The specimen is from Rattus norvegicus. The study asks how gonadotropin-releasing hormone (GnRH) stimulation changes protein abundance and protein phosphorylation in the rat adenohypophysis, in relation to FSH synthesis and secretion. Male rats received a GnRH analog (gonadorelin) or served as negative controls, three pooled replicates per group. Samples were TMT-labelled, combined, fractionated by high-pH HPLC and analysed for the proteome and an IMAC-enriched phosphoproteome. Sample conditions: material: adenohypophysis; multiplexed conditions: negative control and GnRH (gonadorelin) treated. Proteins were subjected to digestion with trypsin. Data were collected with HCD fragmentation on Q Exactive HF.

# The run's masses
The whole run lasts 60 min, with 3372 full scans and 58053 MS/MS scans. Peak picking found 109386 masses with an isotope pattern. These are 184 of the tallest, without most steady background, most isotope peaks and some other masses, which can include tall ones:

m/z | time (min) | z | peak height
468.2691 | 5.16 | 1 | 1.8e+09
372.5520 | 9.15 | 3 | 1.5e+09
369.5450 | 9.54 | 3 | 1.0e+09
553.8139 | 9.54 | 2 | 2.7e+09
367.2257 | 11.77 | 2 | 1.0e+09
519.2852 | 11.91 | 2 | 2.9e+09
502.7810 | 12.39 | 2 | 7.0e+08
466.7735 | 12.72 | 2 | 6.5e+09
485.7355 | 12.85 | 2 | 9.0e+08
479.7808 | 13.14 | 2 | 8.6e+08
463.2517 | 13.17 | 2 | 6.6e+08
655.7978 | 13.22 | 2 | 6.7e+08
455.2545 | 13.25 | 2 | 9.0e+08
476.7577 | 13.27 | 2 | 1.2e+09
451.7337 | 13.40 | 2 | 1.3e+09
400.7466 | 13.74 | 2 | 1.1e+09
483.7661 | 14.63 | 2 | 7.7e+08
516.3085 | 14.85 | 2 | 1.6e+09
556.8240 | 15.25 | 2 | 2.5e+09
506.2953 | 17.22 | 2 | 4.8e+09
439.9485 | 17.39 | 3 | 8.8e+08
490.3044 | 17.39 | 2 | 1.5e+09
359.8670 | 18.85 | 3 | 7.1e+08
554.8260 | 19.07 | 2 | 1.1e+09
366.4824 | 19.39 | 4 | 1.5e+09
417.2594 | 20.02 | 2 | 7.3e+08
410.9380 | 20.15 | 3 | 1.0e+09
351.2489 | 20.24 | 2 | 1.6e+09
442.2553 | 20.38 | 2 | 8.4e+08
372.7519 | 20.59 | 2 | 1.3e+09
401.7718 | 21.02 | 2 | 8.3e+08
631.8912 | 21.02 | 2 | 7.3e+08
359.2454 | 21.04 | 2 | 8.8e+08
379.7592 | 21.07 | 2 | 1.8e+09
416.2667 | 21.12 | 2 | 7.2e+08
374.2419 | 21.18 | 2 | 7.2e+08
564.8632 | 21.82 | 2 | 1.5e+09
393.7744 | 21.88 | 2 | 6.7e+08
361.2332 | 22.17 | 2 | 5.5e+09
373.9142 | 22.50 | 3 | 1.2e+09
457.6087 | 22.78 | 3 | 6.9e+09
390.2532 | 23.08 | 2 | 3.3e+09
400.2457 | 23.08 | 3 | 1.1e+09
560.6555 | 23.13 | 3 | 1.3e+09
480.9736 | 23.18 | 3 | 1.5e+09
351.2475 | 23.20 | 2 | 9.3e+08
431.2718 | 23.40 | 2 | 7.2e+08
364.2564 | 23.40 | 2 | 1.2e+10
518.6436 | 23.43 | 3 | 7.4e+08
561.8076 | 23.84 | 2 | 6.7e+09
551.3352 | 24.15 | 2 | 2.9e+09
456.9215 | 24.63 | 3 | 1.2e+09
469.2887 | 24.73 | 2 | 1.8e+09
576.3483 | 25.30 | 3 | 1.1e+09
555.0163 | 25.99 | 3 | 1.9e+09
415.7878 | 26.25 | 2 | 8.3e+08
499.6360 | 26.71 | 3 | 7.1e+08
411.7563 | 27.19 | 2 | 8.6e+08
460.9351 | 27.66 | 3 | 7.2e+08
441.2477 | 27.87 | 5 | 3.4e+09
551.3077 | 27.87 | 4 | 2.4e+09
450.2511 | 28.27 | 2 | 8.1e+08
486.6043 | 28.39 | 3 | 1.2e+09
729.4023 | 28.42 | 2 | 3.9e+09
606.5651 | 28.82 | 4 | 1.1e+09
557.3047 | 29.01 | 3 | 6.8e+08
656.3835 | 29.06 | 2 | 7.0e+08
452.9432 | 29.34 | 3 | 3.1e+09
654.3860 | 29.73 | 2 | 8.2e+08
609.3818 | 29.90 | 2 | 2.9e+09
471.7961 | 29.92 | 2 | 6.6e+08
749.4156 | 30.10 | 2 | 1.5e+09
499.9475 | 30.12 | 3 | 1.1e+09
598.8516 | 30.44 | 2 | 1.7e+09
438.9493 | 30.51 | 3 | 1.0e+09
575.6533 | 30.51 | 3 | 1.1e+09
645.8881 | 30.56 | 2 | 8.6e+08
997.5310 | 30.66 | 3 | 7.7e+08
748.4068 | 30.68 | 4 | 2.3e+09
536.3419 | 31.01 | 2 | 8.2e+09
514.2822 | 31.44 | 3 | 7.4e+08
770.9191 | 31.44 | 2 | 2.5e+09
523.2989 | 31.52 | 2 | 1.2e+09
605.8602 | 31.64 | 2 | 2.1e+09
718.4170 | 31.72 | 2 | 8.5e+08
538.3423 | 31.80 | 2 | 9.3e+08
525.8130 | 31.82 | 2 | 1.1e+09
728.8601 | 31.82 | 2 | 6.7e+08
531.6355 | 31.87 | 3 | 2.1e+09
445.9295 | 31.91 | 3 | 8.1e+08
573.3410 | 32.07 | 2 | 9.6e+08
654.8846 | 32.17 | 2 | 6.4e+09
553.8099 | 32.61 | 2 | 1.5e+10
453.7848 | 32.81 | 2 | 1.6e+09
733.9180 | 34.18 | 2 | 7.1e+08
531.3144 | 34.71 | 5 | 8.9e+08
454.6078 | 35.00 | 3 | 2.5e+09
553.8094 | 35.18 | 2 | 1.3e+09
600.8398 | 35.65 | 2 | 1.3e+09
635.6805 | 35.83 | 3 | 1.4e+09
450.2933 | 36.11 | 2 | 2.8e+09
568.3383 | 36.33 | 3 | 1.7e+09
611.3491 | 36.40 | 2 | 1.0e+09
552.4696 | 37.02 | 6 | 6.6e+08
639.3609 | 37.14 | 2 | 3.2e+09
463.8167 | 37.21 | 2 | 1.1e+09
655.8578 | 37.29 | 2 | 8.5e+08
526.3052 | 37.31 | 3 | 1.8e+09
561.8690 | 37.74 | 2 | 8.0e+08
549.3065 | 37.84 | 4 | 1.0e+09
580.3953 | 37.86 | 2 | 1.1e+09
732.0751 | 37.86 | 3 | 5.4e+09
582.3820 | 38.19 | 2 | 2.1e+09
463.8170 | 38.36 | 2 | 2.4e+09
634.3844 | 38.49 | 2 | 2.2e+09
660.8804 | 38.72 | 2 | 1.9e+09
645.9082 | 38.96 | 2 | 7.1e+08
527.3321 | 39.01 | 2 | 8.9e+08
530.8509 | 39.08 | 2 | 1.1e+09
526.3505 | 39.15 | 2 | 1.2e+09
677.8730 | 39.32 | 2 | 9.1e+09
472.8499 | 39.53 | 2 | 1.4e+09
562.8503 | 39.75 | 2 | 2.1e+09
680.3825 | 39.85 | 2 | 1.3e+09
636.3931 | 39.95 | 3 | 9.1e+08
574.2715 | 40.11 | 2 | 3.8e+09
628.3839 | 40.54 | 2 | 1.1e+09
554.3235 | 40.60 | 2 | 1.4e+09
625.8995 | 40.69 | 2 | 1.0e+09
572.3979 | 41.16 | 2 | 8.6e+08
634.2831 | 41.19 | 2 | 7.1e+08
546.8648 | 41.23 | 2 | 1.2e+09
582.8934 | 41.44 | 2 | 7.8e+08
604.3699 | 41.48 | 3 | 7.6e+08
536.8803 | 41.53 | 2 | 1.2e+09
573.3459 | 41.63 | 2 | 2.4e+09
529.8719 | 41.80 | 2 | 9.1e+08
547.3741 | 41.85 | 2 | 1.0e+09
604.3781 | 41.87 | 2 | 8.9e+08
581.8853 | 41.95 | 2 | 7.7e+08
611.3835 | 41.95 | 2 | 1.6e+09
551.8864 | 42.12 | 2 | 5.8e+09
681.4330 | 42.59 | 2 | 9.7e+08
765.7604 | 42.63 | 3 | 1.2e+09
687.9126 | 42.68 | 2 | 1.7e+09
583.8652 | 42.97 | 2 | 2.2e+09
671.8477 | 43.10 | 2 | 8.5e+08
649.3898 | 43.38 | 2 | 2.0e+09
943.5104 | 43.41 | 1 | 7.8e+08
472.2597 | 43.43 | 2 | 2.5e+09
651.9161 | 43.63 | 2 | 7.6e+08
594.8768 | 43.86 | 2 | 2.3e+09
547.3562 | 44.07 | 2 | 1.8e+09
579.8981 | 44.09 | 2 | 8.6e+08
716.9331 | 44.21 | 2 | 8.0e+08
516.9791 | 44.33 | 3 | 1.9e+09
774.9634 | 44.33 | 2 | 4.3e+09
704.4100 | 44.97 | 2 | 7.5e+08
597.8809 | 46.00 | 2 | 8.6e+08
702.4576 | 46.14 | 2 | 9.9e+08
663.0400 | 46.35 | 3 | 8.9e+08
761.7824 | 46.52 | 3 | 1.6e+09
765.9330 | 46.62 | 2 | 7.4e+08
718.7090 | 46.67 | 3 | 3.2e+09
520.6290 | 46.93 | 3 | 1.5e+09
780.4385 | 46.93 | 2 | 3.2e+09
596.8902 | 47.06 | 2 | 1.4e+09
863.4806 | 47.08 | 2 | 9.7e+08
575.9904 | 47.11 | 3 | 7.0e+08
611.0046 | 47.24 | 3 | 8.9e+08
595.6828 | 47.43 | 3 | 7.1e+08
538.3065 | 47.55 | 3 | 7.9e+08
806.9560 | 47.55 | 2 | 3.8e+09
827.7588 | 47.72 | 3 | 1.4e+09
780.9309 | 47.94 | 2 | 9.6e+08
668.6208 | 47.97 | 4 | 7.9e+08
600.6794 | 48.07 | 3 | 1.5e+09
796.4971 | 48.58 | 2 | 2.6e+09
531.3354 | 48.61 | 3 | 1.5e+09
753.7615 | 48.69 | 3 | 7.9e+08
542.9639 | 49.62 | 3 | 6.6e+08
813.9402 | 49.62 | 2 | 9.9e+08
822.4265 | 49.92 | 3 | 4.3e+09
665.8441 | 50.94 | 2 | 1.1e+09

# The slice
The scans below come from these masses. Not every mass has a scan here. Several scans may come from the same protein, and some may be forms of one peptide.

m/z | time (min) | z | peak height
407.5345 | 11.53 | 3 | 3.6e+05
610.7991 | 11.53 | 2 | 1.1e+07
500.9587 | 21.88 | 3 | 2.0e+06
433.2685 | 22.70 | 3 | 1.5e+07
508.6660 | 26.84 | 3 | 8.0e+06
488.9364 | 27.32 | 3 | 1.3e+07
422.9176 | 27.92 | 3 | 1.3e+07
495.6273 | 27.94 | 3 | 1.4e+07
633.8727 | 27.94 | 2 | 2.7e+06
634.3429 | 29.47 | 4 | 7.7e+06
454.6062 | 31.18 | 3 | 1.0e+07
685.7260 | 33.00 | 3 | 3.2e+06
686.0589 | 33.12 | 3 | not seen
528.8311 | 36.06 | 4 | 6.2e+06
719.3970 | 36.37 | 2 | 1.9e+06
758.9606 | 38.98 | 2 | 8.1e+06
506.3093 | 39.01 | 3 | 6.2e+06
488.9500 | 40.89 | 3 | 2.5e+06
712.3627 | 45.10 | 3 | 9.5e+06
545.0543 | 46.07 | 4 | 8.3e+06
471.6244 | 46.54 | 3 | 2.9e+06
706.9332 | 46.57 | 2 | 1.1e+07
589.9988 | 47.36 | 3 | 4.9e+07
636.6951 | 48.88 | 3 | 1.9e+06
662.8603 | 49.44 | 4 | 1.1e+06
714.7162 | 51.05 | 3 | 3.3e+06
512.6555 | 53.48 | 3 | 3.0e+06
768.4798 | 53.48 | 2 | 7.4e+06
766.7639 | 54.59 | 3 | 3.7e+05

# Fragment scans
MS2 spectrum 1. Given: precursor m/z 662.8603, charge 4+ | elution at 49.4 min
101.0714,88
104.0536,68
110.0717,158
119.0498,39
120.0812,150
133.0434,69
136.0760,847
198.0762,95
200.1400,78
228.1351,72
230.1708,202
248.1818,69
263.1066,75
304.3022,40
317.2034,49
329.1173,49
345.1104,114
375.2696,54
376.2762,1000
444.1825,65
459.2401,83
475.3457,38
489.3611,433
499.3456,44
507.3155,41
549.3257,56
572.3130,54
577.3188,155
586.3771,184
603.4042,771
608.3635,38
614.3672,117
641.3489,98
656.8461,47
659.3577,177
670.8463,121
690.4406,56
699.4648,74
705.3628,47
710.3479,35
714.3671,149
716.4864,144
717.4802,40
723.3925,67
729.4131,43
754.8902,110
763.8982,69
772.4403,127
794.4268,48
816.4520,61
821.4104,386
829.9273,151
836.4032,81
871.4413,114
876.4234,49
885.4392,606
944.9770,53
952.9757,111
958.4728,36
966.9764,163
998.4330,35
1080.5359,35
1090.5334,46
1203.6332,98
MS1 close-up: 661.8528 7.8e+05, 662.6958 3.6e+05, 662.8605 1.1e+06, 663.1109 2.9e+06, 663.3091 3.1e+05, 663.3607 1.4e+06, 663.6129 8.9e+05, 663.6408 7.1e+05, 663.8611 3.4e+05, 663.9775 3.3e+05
Peptide matches:
- (+229.16)-NDLSIC(+57.02)GTLHSVDQYLNIK(+229.16): firm
Labelled peaks: immonium Q at 101.0714 | immonium H at 110.0717 | immonium C(cam) at 133.0434 | immonium Y at 136.0760 | internal LN-CO at 200.1400 | internal LN at 228.1351 | intact tag at 230.1708 | y1+ at 376.2762 | b2+ at 459.2401 | y2+ at 489.3611 | y3-NH3+ at 586.3771 | y3+ at 603.4042 | b4-H2O+ at 641.3489 | b4+ at 659.3577 | b10++ at 670.8463 | y4-NH3+ at 699.4648 | b11-H2O++ at 705.3628 | b11++ at 714.3671 | y4+ at 716.4864 | b12-H2O++ at 754.8902 | b12++ at 763.8982 | b5+ at 772.4403 | b13++ at 821.4104 | b14++ at 885.4392 | b15++ at 966.9764 | b17++ at 1080.5359 | b8+ at 1090.5334 | b9+ at 1203.6332

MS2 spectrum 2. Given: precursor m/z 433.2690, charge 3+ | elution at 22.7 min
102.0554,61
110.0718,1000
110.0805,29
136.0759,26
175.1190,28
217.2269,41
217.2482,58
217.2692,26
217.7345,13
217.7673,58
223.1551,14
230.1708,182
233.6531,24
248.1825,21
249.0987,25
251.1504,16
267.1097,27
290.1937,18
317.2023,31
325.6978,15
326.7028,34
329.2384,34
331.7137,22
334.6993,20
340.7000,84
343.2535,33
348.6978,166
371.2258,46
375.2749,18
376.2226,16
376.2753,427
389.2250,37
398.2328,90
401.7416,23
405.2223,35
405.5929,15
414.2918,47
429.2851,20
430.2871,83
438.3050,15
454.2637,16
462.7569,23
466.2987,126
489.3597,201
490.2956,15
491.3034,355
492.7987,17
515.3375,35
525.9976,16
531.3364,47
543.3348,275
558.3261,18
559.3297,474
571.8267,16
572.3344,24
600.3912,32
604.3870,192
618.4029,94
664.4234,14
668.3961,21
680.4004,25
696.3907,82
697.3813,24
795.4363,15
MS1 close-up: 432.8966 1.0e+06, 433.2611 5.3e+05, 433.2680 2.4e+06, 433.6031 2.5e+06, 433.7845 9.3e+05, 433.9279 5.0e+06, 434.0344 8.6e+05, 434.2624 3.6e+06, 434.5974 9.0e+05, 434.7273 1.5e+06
Peptide matches:
- (+229.16)-IAEHELK(+229.16): firm
Labelled peaks: immonium E at 102.0554 | immonium H at 110.0718 | intact tag at 230.1708 | internal EH-H2O at 249.0987 | internal EH at 267.1097 | b4++ at 340.7000 | b1+ at 343.2535 | y1+ at 376.2753 | b5++ at 405.2223 | b2+ at 414.2918 | y2+ at 489.3597 | a3+ at 515.3375 | b3+ at 543.3348 | y3-H2O+ at 600.3912 | y3+ at 618.4029

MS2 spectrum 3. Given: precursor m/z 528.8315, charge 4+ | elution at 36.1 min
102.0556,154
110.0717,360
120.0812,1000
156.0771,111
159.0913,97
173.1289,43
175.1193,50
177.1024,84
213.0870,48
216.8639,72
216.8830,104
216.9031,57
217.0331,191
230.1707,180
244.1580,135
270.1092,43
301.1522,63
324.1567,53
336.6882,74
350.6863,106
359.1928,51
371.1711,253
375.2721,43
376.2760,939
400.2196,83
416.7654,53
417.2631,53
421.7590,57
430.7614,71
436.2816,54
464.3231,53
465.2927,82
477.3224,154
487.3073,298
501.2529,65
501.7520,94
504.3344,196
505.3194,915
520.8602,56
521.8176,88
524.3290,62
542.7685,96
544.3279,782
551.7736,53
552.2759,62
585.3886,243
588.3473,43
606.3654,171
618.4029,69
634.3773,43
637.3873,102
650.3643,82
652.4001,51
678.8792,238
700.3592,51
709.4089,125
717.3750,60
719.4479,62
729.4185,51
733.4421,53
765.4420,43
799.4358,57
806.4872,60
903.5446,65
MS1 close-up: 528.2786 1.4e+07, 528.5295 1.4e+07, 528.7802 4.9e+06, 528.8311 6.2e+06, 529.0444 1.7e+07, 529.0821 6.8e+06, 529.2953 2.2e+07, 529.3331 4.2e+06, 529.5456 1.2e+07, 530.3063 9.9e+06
Peptide matches:
- (+229.16)-K(+229.16)NLLLEHSLETK(+229.16): firm
Labelled peaks: immonium E at 102.0556 | immonium H at 110.0717 | intact tag at 230.1707 | y1+ at 376.2760 | b7+++ at 436.2816 | b4++ at 464.3231 | b8+++ at 465.2927 | y2+ at 477.3224 | b5++ at 520.8602 | parent-H2O++++ at 524.3290 | b6++ at 585.3886 | y3-H2O+ at 588.3473 | y3+ at 606.3654 | y4+ at 719.4479 | y5+ at 806.4872

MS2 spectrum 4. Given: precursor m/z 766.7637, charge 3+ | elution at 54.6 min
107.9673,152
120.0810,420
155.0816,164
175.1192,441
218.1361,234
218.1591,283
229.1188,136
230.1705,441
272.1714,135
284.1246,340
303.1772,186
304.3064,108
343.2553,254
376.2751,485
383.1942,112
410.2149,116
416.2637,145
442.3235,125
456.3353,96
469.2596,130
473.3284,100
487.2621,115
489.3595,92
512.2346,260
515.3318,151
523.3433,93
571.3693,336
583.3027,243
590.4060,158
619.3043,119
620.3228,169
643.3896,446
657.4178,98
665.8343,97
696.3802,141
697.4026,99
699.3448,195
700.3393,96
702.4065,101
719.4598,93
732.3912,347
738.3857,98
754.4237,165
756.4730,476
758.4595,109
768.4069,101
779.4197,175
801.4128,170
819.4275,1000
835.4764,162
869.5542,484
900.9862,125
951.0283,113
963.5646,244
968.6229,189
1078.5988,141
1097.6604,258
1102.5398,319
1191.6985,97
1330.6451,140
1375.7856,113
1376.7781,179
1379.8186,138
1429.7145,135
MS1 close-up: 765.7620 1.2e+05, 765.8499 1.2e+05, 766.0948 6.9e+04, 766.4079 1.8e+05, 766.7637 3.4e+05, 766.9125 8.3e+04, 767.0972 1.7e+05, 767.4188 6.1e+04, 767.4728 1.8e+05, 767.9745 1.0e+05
Peptide matches:
- (+229.16)-TQC(+57.02)LSPGEVEVILQVIQR: firm
Labelled peaks: y1+ at 175.1192 | intact tag at 230.1705 | internal PGE at 284.1246 | y2+ at 303.1772 | internal PGEV at 383.1942 | y3+ at 416.2637 | internal PGEVE at 512.2346 | y4+ at 515.3318 | b3+ at 619.3043 | y5+ at 643.3896 | b4+ at 732.3912 | y6+ at 756.4730 | b5-H2O+ at 801.4128 | b5+ at 819.4275 | y7+ at 869.5542 | y8+ at 968.6229 | y9+ at 1097.6604 | b8+ at 1102.5398 | b10+ at 1330.6451 | b11+ at 1429.7145
Apparently also in the isolation window: (+229.16)-LLDMIETLK(+229.16)/2 at m/z 767.47, with y1+ at 376.2751 | b2+ at 456.3353 | y2+ at 489.3595 | b3+ at 571.3693 | y3+ at 590.4060 | b4+ at 702.4065 | y7+ at 1078.5988

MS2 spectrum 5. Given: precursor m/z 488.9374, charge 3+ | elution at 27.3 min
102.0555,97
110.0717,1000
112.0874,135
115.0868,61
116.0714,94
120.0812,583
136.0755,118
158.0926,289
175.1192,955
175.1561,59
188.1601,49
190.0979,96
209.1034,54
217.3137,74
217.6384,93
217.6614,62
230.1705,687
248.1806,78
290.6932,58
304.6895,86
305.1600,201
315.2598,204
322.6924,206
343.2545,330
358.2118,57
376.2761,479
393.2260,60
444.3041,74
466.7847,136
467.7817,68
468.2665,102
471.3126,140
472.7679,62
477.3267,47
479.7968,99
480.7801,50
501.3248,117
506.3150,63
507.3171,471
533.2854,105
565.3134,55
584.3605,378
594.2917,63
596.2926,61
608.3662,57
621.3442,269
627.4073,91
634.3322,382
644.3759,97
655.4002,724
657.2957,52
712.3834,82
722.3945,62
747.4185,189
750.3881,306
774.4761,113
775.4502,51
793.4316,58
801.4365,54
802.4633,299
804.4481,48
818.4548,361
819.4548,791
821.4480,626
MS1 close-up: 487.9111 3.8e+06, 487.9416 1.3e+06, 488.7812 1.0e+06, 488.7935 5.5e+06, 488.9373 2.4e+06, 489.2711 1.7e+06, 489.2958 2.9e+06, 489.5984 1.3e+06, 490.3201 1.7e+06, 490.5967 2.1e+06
Peptide matches:
- (+229.16)-LYDEAHMK(+229.16): firm
Labelled peaks: immonium E at 102.0555 | immonium H at 110.0717 | immonium Y at 136.0755 | intact tag at 230.1705 | a1+ at 315.2598 | y3++ at 322.6924 | b1+ at 343.2545 | y4++ at 358.2118 | y1+ at 376.2761 | b2+ at 506.3150 | y2+ at 507.3171 | b3+ at 621.3442 | y3+ at 644.3759 | a4+ at 722.3945 | b4+ at 750.3881

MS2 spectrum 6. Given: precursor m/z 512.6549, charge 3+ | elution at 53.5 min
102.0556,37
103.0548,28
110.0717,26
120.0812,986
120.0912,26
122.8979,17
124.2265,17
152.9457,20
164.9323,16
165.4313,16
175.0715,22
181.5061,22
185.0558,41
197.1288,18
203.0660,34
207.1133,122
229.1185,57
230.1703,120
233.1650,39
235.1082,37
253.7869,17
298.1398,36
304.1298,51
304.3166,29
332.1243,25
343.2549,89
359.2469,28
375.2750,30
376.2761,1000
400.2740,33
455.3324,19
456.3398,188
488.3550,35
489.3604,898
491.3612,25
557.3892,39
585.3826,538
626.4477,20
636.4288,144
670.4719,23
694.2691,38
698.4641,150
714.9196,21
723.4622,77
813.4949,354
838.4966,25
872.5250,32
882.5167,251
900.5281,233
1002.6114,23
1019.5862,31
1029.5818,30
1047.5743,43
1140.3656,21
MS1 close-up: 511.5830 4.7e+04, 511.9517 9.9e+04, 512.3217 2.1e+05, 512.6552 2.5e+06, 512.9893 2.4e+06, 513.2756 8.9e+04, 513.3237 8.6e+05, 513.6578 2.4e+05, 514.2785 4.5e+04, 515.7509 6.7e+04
Peptide matches:
- (+229.16)-LLELDSFLK(+229.16): firm
Labelled peaks: immonium E at 102.0556 | immonium F at 120.0812 | internal DS-CO at 175.0715 | internal DS-H2O at 185.0558 | internal DS at 203.0660 | internal SF-CO at 207.1133 | internal LD at 229.1185 | intact tag at 230.1703 | internal SF at 235.1082 | b1+ at 343.2549 | y1-NH3+ at 359.2469 | y1+ at 376.2761 | b2+ at 456.3398 | y2+ at 489.3604 | a3+ at 557.3892 | b3+ at 585.3826 | y3+ at 636.4288 | a4+ at 670.4719 | b4+ at 698.4641 | y4+ at 723.4622 | b5+ at 813.4949 | y5+ at 838.4966 | a6+ at 872.5250 | b6-H2O+ at 882.5167 | b6+ at 900.5281 | b7-H2O+ at 1029.5818

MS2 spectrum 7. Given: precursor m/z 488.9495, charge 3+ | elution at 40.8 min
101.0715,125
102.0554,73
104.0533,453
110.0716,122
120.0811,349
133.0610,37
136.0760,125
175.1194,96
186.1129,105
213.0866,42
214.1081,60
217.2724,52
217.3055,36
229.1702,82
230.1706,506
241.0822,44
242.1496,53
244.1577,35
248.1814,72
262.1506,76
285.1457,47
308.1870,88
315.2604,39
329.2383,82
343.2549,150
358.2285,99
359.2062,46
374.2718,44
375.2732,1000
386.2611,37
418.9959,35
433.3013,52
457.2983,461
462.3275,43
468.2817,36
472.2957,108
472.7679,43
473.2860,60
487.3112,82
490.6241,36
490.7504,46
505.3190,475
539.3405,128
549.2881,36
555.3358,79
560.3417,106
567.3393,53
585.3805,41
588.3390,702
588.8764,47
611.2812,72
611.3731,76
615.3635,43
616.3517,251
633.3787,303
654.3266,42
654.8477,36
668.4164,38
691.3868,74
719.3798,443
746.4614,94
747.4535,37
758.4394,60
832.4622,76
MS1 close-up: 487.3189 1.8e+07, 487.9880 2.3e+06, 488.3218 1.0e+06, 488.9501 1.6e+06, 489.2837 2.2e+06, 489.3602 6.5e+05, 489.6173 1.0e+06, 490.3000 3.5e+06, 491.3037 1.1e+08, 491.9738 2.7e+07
Peptide matches:
- (+229.16)-VQMMLQEK(+229.16): firm
Labelled peaks: immonium Q at 101.0715 | immonium E at 102.0554 | immonium M at 104.0533 | intact tag at 230.1706 | internal LQ at 242.1496 | y2-H2O++ at 244.1577 | y3-H2O++ at 308.1870 | b1+ at 329.2383 | b2+ at 457.2983 | y2-H2O+ at 487.3112 | y2+ at 505.3190 | a3+ at 560.3417 | b3+ at 588.3390 | y3-H2O+ at 615.3635 | y3-NH3+ at 616.3517 | y3+ at 633.3787 | a4+ at 691.3868 | b4+ at 719.3798 | y4+ at 746.4614 | b5+ at 832.4622

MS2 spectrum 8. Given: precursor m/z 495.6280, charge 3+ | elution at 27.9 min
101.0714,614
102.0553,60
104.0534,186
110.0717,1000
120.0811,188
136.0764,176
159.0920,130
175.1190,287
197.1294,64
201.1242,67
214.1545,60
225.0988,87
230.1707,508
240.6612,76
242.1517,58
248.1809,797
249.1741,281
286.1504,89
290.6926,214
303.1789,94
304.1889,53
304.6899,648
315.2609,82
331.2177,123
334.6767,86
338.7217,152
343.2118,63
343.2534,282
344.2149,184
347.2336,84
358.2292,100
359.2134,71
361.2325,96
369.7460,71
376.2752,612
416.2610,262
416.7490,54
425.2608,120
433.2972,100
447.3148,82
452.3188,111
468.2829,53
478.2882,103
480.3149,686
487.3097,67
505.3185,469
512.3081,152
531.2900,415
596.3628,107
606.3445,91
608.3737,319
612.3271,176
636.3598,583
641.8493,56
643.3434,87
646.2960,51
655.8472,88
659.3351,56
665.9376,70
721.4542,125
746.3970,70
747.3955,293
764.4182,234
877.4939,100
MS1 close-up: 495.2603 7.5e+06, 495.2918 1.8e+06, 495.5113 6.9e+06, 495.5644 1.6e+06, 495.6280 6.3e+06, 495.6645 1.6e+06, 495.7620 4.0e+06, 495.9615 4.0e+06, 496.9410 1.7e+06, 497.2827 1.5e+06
Peptide matches:
- (+229.16)-LHQLQMEK(+229.16): firm
Labelled peaks: immonium Q at 101.0714 | immonium E at 102.0553 | immonium M at 104.0534 | immonium H at 110.0717 | internal QL-CO at 214.1545 | intact tag at 230.1707 | b2++ at 240.6612 | internal QL at 242.1517 | b3++ at 304.6899 | a1+ at 315.2609 | b1+ at 343.2534 | b4++ at 361.2325 | y1+ at 376.2752 | b5-H2O++ at 416.2610 | b5-NH3++ at 416.7490 | b5++ at 425.2608 | a2+ at 452.3188 | b2+ at 480.3149 | y2-H2O+ at 487.3097 | y2+ at 505.3185 | b3+ at 608.3737 | y3+ at 636.3598 | b4+ at 721.4542 | y4-H2O+ at 746.3970 | y4-NH3+ at 747.3955 | y4+ at 764.4182 | y5+ at 877.4939

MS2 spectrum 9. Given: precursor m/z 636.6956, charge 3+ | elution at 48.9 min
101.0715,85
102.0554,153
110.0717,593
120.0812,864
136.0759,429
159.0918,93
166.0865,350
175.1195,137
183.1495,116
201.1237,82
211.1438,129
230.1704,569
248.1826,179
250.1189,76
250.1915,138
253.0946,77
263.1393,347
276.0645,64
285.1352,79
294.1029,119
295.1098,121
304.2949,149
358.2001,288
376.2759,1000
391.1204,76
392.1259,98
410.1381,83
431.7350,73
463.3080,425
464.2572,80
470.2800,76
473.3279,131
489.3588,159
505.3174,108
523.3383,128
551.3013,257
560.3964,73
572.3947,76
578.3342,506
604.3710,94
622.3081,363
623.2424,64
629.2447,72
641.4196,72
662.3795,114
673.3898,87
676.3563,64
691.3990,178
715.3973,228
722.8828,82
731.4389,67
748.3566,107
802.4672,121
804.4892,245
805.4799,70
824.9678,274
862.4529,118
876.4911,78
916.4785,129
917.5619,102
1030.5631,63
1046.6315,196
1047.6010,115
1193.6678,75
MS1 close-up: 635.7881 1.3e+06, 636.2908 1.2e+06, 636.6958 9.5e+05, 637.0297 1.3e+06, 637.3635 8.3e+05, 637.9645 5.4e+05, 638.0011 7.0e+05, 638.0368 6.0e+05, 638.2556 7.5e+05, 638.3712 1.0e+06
Peptide matches:
- (+229.16)-NFISLLEFHDSK(+229.16): firm
Labelled peaks: immonium E at 102.0554 | immonium H at 110.0717 | immonium F at 120.0812 | internal IS at 201.1237 | intact tag at 230.1704 | internal HD at 253.0946 | internal FH at 285.1352 | y4++ at 358.2001 | y1+ at 376.2759 | y5++ at 431.7350 | y2+ at 463.3080 | y3+ at 578.3342 | b3+ at 604.3710 | b4-H2O+ at 673.3898 | b4+ at 691.3990 | y4+ at 715.3973 | b5+ at 804.4892 | y5+ at 862.4529 | b6+ at 917.5619 | b8+ at 1193.6678

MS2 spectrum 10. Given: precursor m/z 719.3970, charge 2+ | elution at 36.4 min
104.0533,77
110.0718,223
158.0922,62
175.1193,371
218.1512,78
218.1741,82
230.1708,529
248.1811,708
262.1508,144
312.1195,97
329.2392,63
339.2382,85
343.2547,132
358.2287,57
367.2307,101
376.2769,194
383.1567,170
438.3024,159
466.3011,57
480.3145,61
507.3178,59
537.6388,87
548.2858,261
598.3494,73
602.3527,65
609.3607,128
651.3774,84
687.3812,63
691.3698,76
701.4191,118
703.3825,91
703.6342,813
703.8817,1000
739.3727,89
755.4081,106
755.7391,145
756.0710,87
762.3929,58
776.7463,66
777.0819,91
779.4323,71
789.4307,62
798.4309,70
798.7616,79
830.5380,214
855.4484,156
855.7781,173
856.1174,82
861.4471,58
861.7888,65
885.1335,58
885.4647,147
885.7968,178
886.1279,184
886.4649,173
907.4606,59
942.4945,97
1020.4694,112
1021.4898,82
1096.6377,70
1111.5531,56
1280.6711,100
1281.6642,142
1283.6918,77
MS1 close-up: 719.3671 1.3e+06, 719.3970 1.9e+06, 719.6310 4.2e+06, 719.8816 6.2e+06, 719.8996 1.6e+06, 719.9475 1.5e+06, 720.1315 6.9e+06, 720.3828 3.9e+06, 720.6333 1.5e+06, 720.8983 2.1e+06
Peptide matches:
- (+229.16)-QEMELAMK(+229.16): tentative
Labelled peaks: immonium M at 104.0533 | intact tag at 230.1708 | b1+ at 358.2287 | y1+ at 376.2769 | y2+ at 507.3178

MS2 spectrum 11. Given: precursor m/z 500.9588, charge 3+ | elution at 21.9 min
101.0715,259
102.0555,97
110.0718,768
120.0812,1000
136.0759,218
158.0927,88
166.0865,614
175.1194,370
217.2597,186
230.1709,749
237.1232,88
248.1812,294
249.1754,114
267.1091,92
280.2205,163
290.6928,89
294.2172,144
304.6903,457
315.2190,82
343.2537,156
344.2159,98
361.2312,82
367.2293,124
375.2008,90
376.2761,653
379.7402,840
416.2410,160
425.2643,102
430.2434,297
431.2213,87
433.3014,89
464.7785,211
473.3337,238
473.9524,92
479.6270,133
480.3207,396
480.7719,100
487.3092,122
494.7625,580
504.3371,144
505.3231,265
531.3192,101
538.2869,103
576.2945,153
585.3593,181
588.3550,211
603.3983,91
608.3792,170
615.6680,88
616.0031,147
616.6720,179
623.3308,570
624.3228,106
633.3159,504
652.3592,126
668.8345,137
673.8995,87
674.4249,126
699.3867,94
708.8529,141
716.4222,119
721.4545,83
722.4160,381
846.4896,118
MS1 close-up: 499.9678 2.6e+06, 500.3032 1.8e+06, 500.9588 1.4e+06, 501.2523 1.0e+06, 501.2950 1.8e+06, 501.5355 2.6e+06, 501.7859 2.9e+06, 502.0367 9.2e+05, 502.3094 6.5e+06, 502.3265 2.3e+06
Compared with scan 8, this peptide measures about 15.99 Da heavier. Shared peaks include that scan's b2+, b3+, b3++, b4+, b4++, b5++, y1+ and y2+. Shifted by that mass: that scan's y3+ to 652.3592.
Peptide matches:
- (+229.16)-LHQLQM(+15.99)EK(+229.16): firm
Labelled peaks: immonium Q at 101.0715 | immonium E at 102.0555 | immonium H at 110.0718 | intact tag at 230.1709 | b3++ at 304.6903 | b1+ at 343.2537 | b4++ at 361.2312 | y1+ at 376.2761 | b5++ at 425.2643 | parent-CH4SO+++ at 479.6270 | b2+ at 480.3207 | y2-H2O+ at 487.3092 | y2+ at 505.3231 | y3-CH4SO+ at 588.3550 | b3+ at 608.3792 | y3+ at 652.3592 | y4-CH4SO+ at 716.4222 | b4+ at 721.4545

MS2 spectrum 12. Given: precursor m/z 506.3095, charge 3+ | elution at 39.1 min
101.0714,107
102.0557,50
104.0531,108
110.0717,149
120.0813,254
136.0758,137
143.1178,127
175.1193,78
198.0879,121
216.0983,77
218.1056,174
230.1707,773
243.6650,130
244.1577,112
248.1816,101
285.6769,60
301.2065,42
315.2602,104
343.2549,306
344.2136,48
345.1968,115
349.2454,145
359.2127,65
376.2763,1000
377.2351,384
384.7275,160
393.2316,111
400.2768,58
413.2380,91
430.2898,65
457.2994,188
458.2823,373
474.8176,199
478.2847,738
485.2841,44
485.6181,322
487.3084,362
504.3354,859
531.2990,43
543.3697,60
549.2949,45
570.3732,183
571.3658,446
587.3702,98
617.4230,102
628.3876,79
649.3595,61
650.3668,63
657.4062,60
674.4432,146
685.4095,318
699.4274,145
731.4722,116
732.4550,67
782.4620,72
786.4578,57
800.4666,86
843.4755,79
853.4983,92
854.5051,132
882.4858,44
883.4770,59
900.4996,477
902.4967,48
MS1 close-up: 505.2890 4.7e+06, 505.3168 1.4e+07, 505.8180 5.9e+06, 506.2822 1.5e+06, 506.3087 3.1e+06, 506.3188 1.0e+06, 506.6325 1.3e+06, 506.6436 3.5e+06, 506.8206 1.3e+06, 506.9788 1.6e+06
Peptide matches:
- (+229.16)-DLLNTGGLQK(+229.16): firm
Labelled peaks: immonium Q at 101.0714 | internal NT-H2O at 198.0879 | internal NT at 216.0983 | intact tag at 230.1707 | y2-NH3++ at 244.1577 | b1+ at 345.1968 | y1+ at 376.2763 | a2+ at 430.2898 | b2+ at 458.2823 | y2-NH3+ at 487.3084 | y2+ at 504.3354 | a3+ at 543.3697 | b3+ at 571.3658 | y3+ at 617.4230 | y4+ at 674.4432 | b4+ at 685.4095 | b5+ at 786.4578 | b6+ at 843.4755 | b7-H2O+ at 882.4858 | b7-NH3+ at 883.4770 | b7+ at 900.4996

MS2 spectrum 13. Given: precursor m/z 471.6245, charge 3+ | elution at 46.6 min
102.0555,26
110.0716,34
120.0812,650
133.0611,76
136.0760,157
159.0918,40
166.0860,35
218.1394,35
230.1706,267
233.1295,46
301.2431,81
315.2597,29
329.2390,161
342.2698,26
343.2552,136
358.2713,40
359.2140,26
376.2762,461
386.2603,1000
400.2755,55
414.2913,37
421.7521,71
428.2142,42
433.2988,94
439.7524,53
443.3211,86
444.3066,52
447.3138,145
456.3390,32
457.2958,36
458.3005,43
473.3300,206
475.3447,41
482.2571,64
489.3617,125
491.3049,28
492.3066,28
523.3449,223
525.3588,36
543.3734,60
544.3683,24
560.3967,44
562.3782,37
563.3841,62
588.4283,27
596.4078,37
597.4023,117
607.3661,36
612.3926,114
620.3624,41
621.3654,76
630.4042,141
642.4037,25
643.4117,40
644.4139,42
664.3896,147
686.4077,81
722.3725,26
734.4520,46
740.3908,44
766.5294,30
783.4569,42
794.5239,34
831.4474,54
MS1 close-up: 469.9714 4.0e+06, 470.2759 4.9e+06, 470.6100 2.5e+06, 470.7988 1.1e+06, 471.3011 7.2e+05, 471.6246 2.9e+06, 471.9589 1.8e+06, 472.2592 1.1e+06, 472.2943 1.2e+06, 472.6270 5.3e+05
Peptide matches:
- (+229.16)-ILSSYMLK(+229.16): good
Labelled peaks: immonium Y at 136.0760 | intact tag at 230.1706 | a1+ at 315.2597 | b1+ at 343.2552 | y1+ at 376.2762 | b2+ at 456.3390 | y2+ at 489.3617 | b3-H2O+ at 525.3588 | b3+ at 543.3734 | b4-H2O+ at 612.3926 | b4+ at 630.4042

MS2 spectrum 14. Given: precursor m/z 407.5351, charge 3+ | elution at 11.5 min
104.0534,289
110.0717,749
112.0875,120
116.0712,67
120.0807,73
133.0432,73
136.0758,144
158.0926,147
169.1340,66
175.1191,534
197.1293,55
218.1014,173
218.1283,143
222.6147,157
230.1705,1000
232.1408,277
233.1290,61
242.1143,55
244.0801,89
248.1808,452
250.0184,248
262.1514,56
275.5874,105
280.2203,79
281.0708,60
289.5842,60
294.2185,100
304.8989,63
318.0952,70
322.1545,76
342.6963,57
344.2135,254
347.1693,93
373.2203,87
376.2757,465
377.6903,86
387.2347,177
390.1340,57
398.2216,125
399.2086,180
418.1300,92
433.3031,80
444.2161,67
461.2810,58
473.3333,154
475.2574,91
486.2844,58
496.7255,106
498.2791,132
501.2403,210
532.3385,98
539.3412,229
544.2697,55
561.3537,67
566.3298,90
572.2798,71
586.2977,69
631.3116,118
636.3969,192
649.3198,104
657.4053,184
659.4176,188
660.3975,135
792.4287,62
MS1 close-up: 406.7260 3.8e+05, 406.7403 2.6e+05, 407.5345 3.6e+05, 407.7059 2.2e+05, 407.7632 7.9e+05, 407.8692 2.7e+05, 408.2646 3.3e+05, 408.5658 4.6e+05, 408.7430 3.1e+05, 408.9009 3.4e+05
Peptide matches:
- (+229.16)-NMSSAGPDGR: firm
Labelled peaks: immonium M at 104.0534 | immonium R-NH3 at 112.0875 | y1-NH3+ at 158.0926 | y1+ at 175.1191 | y4++ at 222.6147 | intact tag at 230.1705 | y2+ at 232.1408 | b1+ at 344.2135 | y3+ at 347.1693 | y4+ at 444.2161 | b2+ at 475.2574 | y5+ at 501.2403 | b3-H2O+ at 544.2697 | y6+ at 572.2798 | b4-H2O+ at 631.3116 | b4+ at 649.3198

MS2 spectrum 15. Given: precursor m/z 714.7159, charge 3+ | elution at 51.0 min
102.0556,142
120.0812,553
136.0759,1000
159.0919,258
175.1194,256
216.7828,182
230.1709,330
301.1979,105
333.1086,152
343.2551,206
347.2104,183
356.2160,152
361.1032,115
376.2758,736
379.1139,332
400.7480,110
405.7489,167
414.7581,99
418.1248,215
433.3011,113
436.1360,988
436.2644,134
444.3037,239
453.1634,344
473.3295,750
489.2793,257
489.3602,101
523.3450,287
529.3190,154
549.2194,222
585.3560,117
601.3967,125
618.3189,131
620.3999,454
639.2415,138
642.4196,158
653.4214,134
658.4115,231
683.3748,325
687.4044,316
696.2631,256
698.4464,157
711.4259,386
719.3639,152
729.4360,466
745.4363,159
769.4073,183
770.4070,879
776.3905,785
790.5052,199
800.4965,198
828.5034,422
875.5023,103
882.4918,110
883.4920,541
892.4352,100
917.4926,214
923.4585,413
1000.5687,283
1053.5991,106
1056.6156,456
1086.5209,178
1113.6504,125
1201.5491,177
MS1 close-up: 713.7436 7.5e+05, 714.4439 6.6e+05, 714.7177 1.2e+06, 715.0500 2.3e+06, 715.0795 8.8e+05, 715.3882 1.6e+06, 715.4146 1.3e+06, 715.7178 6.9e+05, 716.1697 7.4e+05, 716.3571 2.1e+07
Peptide matches:
- (+229.16)-LTPTSVLDYFGTESVQR: firm
Labelled peaks: immonium E at 102.0556 | immonium F at 120.0812 | immonium Y at 136.0759 | y1+ at 175.1194 | intact tag at 230.1709 | b1+ at 343.2551 | b2+ at 444.3037 | y4+ at 489.2793 | b3-H2O+ at 523.3450 | y5+ at 618.3189 | b5-H2O+ at 711.4259 | y6+ at 719.3639 | b5+ at 729.4360 | y7+ at 776.3905 | b6+ at 828.5034 | y8+ at 923.4585 | b8+ at 1056.6156 | y9+ at 1086.5209 | y10+ at 1201.5491

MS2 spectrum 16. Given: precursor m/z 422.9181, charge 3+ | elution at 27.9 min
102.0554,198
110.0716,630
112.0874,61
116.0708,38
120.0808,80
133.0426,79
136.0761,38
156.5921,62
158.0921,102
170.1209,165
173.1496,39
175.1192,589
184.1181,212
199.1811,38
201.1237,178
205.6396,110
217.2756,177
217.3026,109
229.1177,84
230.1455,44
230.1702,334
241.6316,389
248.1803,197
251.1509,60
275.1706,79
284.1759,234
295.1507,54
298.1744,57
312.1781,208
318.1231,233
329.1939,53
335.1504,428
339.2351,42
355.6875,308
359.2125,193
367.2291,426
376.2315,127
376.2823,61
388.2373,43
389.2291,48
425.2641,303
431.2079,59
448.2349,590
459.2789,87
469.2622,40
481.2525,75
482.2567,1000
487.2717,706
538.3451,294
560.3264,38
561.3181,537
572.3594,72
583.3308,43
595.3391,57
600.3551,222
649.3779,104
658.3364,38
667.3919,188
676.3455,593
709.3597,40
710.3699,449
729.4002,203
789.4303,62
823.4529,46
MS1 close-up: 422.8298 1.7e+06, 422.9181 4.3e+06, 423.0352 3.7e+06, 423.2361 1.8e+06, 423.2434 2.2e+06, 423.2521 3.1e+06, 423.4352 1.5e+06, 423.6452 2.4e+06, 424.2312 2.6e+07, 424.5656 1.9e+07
Peptide matches:
- (+229.16)-EQIELLHR: firm
Labelled peaks: immonium E at 102.0554 | immonium H at 110.0716 | immonium R-NH3 at 112.0874 | y2++ at 156.5921 | y1-NH3+ at 158.0921 | y1+ at 175.1192 | intact tag at 230.1702 | y2-NH3+ at 295.1507 | y2+ at 312.1781 | b1+ at 359.2125 | y3+ at 425.2641 | a2+ at 459.2789 | b2-H2O+ at 469.2622 | b2+ at 487.2717 | y4+ at 538.3451 | a3+ at 572.3594 | b3-NH3+ at 583.3308 | b3+ at 600.3551 | y5-H2O+ at 649.3779 | y5+ at 667.3919 | b4+ at 729.4002

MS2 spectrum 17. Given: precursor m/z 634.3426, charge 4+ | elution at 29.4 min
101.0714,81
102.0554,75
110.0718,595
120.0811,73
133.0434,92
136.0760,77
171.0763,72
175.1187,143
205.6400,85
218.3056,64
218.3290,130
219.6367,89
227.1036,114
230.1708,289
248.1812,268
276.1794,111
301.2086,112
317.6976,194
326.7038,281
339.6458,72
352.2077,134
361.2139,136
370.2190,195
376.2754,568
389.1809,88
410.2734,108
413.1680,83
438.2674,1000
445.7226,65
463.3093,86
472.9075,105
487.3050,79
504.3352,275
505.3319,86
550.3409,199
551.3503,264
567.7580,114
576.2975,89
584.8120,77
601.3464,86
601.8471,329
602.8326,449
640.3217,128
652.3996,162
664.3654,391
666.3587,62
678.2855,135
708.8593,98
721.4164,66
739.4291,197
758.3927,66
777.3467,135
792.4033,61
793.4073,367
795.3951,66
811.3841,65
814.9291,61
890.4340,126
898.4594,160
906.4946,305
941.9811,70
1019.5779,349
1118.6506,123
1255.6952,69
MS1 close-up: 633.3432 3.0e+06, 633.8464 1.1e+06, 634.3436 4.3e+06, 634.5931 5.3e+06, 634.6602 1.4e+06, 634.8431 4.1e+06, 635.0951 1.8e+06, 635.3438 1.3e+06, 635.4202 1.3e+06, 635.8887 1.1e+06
Peptide matches:
- (+229.16)-AHITSPEADQHVLLEC(+57.02)QK(+229.16): firm
Labelled peaks: immonium Q at 101.0714 | immonium E at 102.0554 | immonium H at 110.0718 | immonium C(cam) at 133.0434 | b2++ at 219.6367 | internal PE at 227.1036 | intact tag at 230.1708 | b3++ at 276.1794 | b1+ at 301.2086 | b4-H2O++ at 317.6976 | b4++ at 326.7038 | b5-H2O++ at 361.2139 | b5++ at 370.2190 | y1+ at 376.2754 | a2+ at 410.2734 | internal PEAD at 413.1680 | b2+ at 438.2674 | b11+++ at 472.9075 | y2-NH3+ at 487.3050 | y2+ at 504.3352 | b3+ at 551.3503 | b9++ at 576.2975 | b10++ at 640.3217 | b4+ at 652.3996 | y3+ at 664.3654 | internal PEADQH at 678.2855 | b11++ at 708.8593 | b5-H2O+ at 721.4164 | b5+ at 739.4291 | b12++ at 758.3927 | y4+ at 793.4073 | b13++ at 814.9291 | y13++ at 898.4594 | y5+ at 906.4946 | y14++ at 941.9811 | y6+ at 1019.5779 | y7+ at 1118.6506 | y8+ at 1255.6952

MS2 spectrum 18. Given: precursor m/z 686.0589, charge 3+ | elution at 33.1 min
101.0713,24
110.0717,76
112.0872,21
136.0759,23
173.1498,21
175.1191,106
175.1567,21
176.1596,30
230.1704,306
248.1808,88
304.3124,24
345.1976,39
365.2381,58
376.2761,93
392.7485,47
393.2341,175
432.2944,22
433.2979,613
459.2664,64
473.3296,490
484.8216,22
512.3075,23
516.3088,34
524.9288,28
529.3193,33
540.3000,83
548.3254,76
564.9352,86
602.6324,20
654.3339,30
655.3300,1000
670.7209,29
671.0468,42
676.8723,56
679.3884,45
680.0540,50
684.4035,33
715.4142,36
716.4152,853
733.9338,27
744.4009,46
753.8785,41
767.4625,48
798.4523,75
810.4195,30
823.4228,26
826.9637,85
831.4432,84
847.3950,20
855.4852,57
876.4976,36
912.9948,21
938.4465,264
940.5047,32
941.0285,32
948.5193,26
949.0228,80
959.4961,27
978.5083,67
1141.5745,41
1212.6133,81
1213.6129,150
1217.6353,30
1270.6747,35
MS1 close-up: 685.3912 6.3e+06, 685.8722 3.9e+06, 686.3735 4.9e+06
Peptide matches:
- (+229.16)-DALVRPLTSQGVEGVQR selected as M+2: good
Labelled peaks: immonium Q at 101.0713 | immonium R-NH3 at 112.0872 | y1+ at 175.1191 | intact tag at 230.1704 | b1+ at 345.1976 | b5++ at 392.7485 | y4+ at 459.2664 | b3+ at 529.3193 | parent-H2O+++ at 679.3884 | b11++ at 684.4035 | b12++ at 733.9338 | y7+ at 744.4009 | b5-NH3+ at 767.4625 | b13++ at 798.4523 | b14++ at 826.9637 | y16++ at 855.4852 | b15++ at 876.4976 | y9+ at 959.4961 | y12+ at 1270.6747

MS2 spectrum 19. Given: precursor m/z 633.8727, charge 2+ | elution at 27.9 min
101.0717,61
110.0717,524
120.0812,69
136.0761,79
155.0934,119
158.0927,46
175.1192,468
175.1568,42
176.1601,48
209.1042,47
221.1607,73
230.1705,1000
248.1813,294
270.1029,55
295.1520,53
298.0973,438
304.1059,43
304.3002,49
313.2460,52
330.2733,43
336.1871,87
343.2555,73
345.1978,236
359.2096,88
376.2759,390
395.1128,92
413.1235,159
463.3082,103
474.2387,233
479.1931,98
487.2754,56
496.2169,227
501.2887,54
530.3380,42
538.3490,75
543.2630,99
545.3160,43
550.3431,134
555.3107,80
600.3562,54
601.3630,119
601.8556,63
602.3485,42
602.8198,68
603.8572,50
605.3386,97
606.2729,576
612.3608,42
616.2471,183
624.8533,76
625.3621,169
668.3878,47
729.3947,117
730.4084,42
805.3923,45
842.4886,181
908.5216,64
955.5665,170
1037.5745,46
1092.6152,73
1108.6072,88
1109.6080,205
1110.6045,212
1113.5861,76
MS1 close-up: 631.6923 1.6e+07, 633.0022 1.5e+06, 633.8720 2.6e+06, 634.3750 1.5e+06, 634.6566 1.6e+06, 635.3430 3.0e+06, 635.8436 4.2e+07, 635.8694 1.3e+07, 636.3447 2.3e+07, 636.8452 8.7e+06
The same neutral mass as scan 16, at another charge and at about the same time. The peaks in common include scan 16's b1+, b2+, b3+, b4+, y1+ and y4+.
Peptide matches:
- (+229.16)-EQIELLHR: firm
Labelled peaks: immonium Q at 101.0717 | immonium H at 110.0717 | y1-NH3+ at 158.0927 | y1+ at 175.1192 | intact tag at 230.1705 | y2-NH3+ at 295.1520 | b1+ at 359.2096 | b2+ at 487.2754 | y4+ at 538.3490 | b3+ at 600.3562 | parent-NH3++ at 625.3621 | b4+ at 729.3947 | b5+ at 842.4886 | y7+ at 908.5216 | b6+ at 955.5665 | b7+ at 1092.6152

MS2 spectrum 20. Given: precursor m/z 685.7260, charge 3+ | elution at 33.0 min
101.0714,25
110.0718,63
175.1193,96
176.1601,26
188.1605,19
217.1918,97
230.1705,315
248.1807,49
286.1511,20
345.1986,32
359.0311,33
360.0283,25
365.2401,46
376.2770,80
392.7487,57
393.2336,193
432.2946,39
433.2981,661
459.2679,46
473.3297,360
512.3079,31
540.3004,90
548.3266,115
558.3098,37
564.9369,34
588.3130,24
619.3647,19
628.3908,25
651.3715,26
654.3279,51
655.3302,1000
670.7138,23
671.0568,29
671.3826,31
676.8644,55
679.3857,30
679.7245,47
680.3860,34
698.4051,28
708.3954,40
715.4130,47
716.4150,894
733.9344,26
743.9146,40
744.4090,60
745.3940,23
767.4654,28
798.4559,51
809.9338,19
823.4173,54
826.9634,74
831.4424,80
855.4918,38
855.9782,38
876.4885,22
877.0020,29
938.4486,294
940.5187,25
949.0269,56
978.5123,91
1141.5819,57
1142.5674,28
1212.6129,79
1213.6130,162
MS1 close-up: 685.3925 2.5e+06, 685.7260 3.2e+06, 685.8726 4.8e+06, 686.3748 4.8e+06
Peptide matches:
- (+229.16)-DALVRPLTSQGVEGVQR selected as M+1: good
Labelled peaks: immonium Q at 101.0714 | y1+ at 175.1193 | intact tag at 230.1705 | y2-NH3+ at 286.1511 | b1+ at 345.1986 | b5++ at 392.7487 | y4+ at 459.2679 | y5+ at 588.3130 | b4+ at 628.3908 | parent-H2O+++ at 679.3857 | parent-NH3+++ at 679.7245 | b12++ at 733.9344 | y7+ at 744.4090 | b5-NH3+ at 767.4654 | b13++ at 798.4559 | b14++ at 826.9634 | y16++ at 855.4918 | b15++ at 876.4885 | b16++ at 940.5187

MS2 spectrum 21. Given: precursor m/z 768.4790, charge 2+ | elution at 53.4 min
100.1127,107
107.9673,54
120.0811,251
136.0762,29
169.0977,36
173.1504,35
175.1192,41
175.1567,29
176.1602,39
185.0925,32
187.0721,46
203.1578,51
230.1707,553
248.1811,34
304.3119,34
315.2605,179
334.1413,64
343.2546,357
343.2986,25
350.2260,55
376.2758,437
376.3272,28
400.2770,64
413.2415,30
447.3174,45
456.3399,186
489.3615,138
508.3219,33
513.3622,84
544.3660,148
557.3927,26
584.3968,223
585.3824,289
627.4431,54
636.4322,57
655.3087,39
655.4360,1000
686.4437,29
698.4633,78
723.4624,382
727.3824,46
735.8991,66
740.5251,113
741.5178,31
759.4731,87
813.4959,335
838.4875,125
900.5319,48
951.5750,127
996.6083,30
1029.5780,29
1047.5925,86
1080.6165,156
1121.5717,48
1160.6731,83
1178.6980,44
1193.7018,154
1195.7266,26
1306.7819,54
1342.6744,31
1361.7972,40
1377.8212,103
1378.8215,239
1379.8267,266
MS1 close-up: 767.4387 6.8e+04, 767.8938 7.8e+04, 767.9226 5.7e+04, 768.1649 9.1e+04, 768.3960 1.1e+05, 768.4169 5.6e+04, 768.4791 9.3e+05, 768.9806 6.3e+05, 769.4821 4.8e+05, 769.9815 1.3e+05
Same neutral mass as scan 6, at another charge and at about the same time. The peaks in common include that scan's b4+, b5+, b6+, y1+, y2+, y3+, y4+ and y5+.
Peptide matches:
- (+229.16)-LLELDSFLK(+229.16): firm
Labelled peaks: immonium F at 120.0811 | intact tag at 230.1707 | a1+ at 315.2605 | b1+ at 343.2546 | y1+ at 376.2758 | b2+ at 456.3399 | y2+ at 489.3615 | a3+ at 557.3927 | b3+ at 585.3824 | y3+ at 636.4322 | b4+ at 698.4633 | y4+ at 723.4624 | parent-H2O++ at 759.4731 | b5+ at 813.4959 | y5+ at 838.4875 | b6+ at 900.5319 | y6+ at 951.5750 | b7-H2O+ at 1029.5780 | b7+ at 1047.5925 | y7+ at 1080.6165 | b8+ at 1160.6731 | y8+ at 1193.7018

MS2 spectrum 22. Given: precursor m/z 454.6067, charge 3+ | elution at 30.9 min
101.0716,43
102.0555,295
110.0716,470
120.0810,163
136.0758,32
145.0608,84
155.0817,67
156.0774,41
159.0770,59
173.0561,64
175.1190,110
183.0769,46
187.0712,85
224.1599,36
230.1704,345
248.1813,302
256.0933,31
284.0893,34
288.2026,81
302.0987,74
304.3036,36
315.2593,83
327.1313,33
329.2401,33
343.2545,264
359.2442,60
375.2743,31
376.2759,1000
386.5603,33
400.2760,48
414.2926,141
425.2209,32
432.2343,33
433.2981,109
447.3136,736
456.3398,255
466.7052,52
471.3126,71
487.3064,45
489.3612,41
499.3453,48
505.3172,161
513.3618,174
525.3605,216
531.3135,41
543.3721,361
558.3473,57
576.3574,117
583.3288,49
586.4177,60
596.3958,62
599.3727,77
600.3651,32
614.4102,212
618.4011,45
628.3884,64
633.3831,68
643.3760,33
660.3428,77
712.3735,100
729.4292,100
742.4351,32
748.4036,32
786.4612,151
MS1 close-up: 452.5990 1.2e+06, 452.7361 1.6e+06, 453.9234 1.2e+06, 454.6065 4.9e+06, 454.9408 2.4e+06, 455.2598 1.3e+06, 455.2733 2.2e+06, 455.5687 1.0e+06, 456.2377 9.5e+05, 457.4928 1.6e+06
Peptide matches:
- (+229.16)-ILSAN(+0.98)GEAK(+229.16): firm
Labelled peaks: immonium E at 102.0555 | internal N(+0.98)G-CO at 145.0608 | internal SA at 159.0770 | internal N(+0.98)G at 173.0561 | internal AN(+0.98) at 187.0712 | y2++ at 224.1599 | intact tag at 230.1704 | internal N(+0.98)GE-H2O at 284.0893 | internal N(+0.98)GE at 302.0987 | a1+ at 315.2593 | b1+ at 343.2545 | y1+ at 376.2759 | y2+ at 447.3136 | b2+ at 456.3398 | b3-H2O+ at 525.3605 | b3+ at 543.3721 | y3-H2O+ at 558.3473 | y3+ at 576.3574 | a4+ at 586.4177 | b4-H2O+ at 596.3958 | b4+ at 614.4102 | y4+ at 633.3831 | b5+ at 729.4292 | y5+ at 748.4036 | b6+ at 786.4612

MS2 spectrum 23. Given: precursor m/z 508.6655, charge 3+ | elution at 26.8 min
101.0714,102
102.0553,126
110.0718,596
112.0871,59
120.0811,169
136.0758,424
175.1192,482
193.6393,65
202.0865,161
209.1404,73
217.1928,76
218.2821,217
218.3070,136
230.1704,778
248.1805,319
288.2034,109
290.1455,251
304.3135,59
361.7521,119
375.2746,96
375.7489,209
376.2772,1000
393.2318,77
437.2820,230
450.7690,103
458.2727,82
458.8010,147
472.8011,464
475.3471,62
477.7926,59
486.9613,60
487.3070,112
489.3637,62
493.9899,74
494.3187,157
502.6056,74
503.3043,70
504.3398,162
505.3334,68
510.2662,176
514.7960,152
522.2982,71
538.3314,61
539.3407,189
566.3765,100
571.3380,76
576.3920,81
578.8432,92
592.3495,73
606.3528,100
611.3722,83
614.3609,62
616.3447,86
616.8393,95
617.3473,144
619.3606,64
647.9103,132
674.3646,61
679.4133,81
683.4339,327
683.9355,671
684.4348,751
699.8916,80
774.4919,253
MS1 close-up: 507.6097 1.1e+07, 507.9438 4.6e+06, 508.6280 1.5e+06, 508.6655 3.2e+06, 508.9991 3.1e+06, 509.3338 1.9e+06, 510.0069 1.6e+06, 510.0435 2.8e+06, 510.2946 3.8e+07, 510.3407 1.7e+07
Peptide matches:
- (+229.16)-YK(+229.16)PTSLK(+229.16): firm
Labelled peaks: immonium Y at 136.0758 | intact tag at 230.1704 | b2++ at 375.7489 | y1+ at 376.2772 | b1+ at 393.2318 | y2+ at 489.3637 | y6++ at 566.3765 | y3+ at 576.3920 | y5+ at 774.4919

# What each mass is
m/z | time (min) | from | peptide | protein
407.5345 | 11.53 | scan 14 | (+229.16)-NMSSAGPDGR | Pkp2
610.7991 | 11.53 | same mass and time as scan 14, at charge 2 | (+229.16)-NMSSAGPDGR | Pkp2
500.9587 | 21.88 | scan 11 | (+229.16)-LHQLQM(+15.99)EK(+229.16) | Syne2
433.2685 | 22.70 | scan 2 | (+229.16)-IAEHELK(+229.16) | Syne2
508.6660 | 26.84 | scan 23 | (+229.16)-YK(+229.16)PTSLK(+229.16) | Rfc1
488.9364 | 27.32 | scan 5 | (+229.16)-LYDEAHMK(+229.16) | Syne2
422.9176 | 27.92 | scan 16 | (+229.16)-EQIELLHR | Syne2
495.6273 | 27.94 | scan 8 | (+229.16)-LHQLQMEK(+229.16) | Syne2
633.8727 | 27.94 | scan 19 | (+229.16)-EQIELLHR | Syne2
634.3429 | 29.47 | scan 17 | (+229.16)-AHITSPEADQHVLLEC(+57.02)QK(+229.16) | Syne2
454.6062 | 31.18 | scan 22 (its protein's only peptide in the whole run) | (+229.16)-ILSAN(+0.98)GEAK(+229.16) | Atp2b1 (rests on one peptide)
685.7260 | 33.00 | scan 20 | (+229.16)-DALVRPLTSQGVEGVQR selected as M+1 | Rfc1
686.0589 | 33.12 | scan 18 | (+229.16)-DALVRPLTSQGVEGVQR selected as M+2 | Rfc1
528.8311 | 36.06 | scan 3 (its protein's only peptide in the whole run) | (+229.16)-K(+229.16)NLLLEHSLETK(+229.16) | Vps37a (rests on one peptide)
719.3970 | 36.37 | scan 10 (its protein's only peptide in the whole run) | (+229.16)-QEMELAMK(+229.16) (uncertain) | Ripx, if the peptide is right (rests on one peptide)
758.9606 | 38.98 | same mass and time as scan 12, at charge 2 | (+229.16)-DLLNTGGLQK(+229.16) | Pkp2
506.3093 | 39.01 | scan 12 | (+229.16)-DLLNTGGLQK(+229.16) | Pkp2
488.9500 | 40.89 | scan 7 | (+229.16)-VQMMLQEK(+229.16) | Syne2
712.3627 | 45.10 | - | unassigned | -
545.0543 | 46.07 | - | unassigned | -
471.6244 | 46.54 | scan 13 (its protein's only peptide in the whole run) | (+229.16)-ILSSYMLK(+229.16) | Itpripl2 (rests on one peptide)
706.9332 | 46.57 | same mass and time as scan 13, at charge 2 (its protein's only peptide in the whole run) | (+229.16)-ILSSYMLK(+229.16) | Itpripl2 (rests on one peptide)
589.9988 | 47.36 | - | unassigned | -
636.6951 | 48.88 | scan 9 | (+229.16)-NFISLLEFHDSK(+229.16) | Syne2
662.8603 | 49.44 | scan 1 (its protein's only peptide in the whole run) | (+229.16)-NDLSIC(+57.02)GTLHSVDQYLNIK(+229.16) | Lsm2 (rests on one peptide)
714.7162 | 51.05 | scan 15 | (+229.16)-LTPTSVLDYFGTESVQR | Rfc1
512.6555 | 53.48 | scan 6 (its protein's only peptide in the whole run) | (+229.16)-LLELDSFLK(+229.16) | Psme3 (rests on one peptide)
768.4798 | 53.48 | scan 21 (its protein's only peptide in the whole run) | (+229.16)-LLELDSFLK(+229.16) | Psme3 (rests on one peptide)
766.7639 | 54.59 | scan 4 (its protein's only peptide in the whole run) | (+229.16)-TQC(+57.02)LSPGEVEVILQVIQR | Rph3al (rests on one peptide)

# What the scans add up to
- Scans 2, 5, 7, 8, 9, 11, 16, 17 and 19: 7 peptides of Nesprin-2 (Syne2, A0A8I5ZNW6). These scans cover residues 250-256, 479-490, 4326-4333, 5049-5056, 5283-5290, 5887-5894 and 6707-6724 of its 6900 residues.
- Scans 12 and 14: 2 peptides of Plakophilin-2 (Pkp2, F1M7L9). These scans cover residues 497-506 and 745-754 of its 814 residues.
- Scans 15, 18, 20 and 23: 3 peptides of Replication factor C subunit 1 (Rfc1, A6JDF1). These scans cover residues 160-176, 573-579 and 987-1003 of its 1131 residues.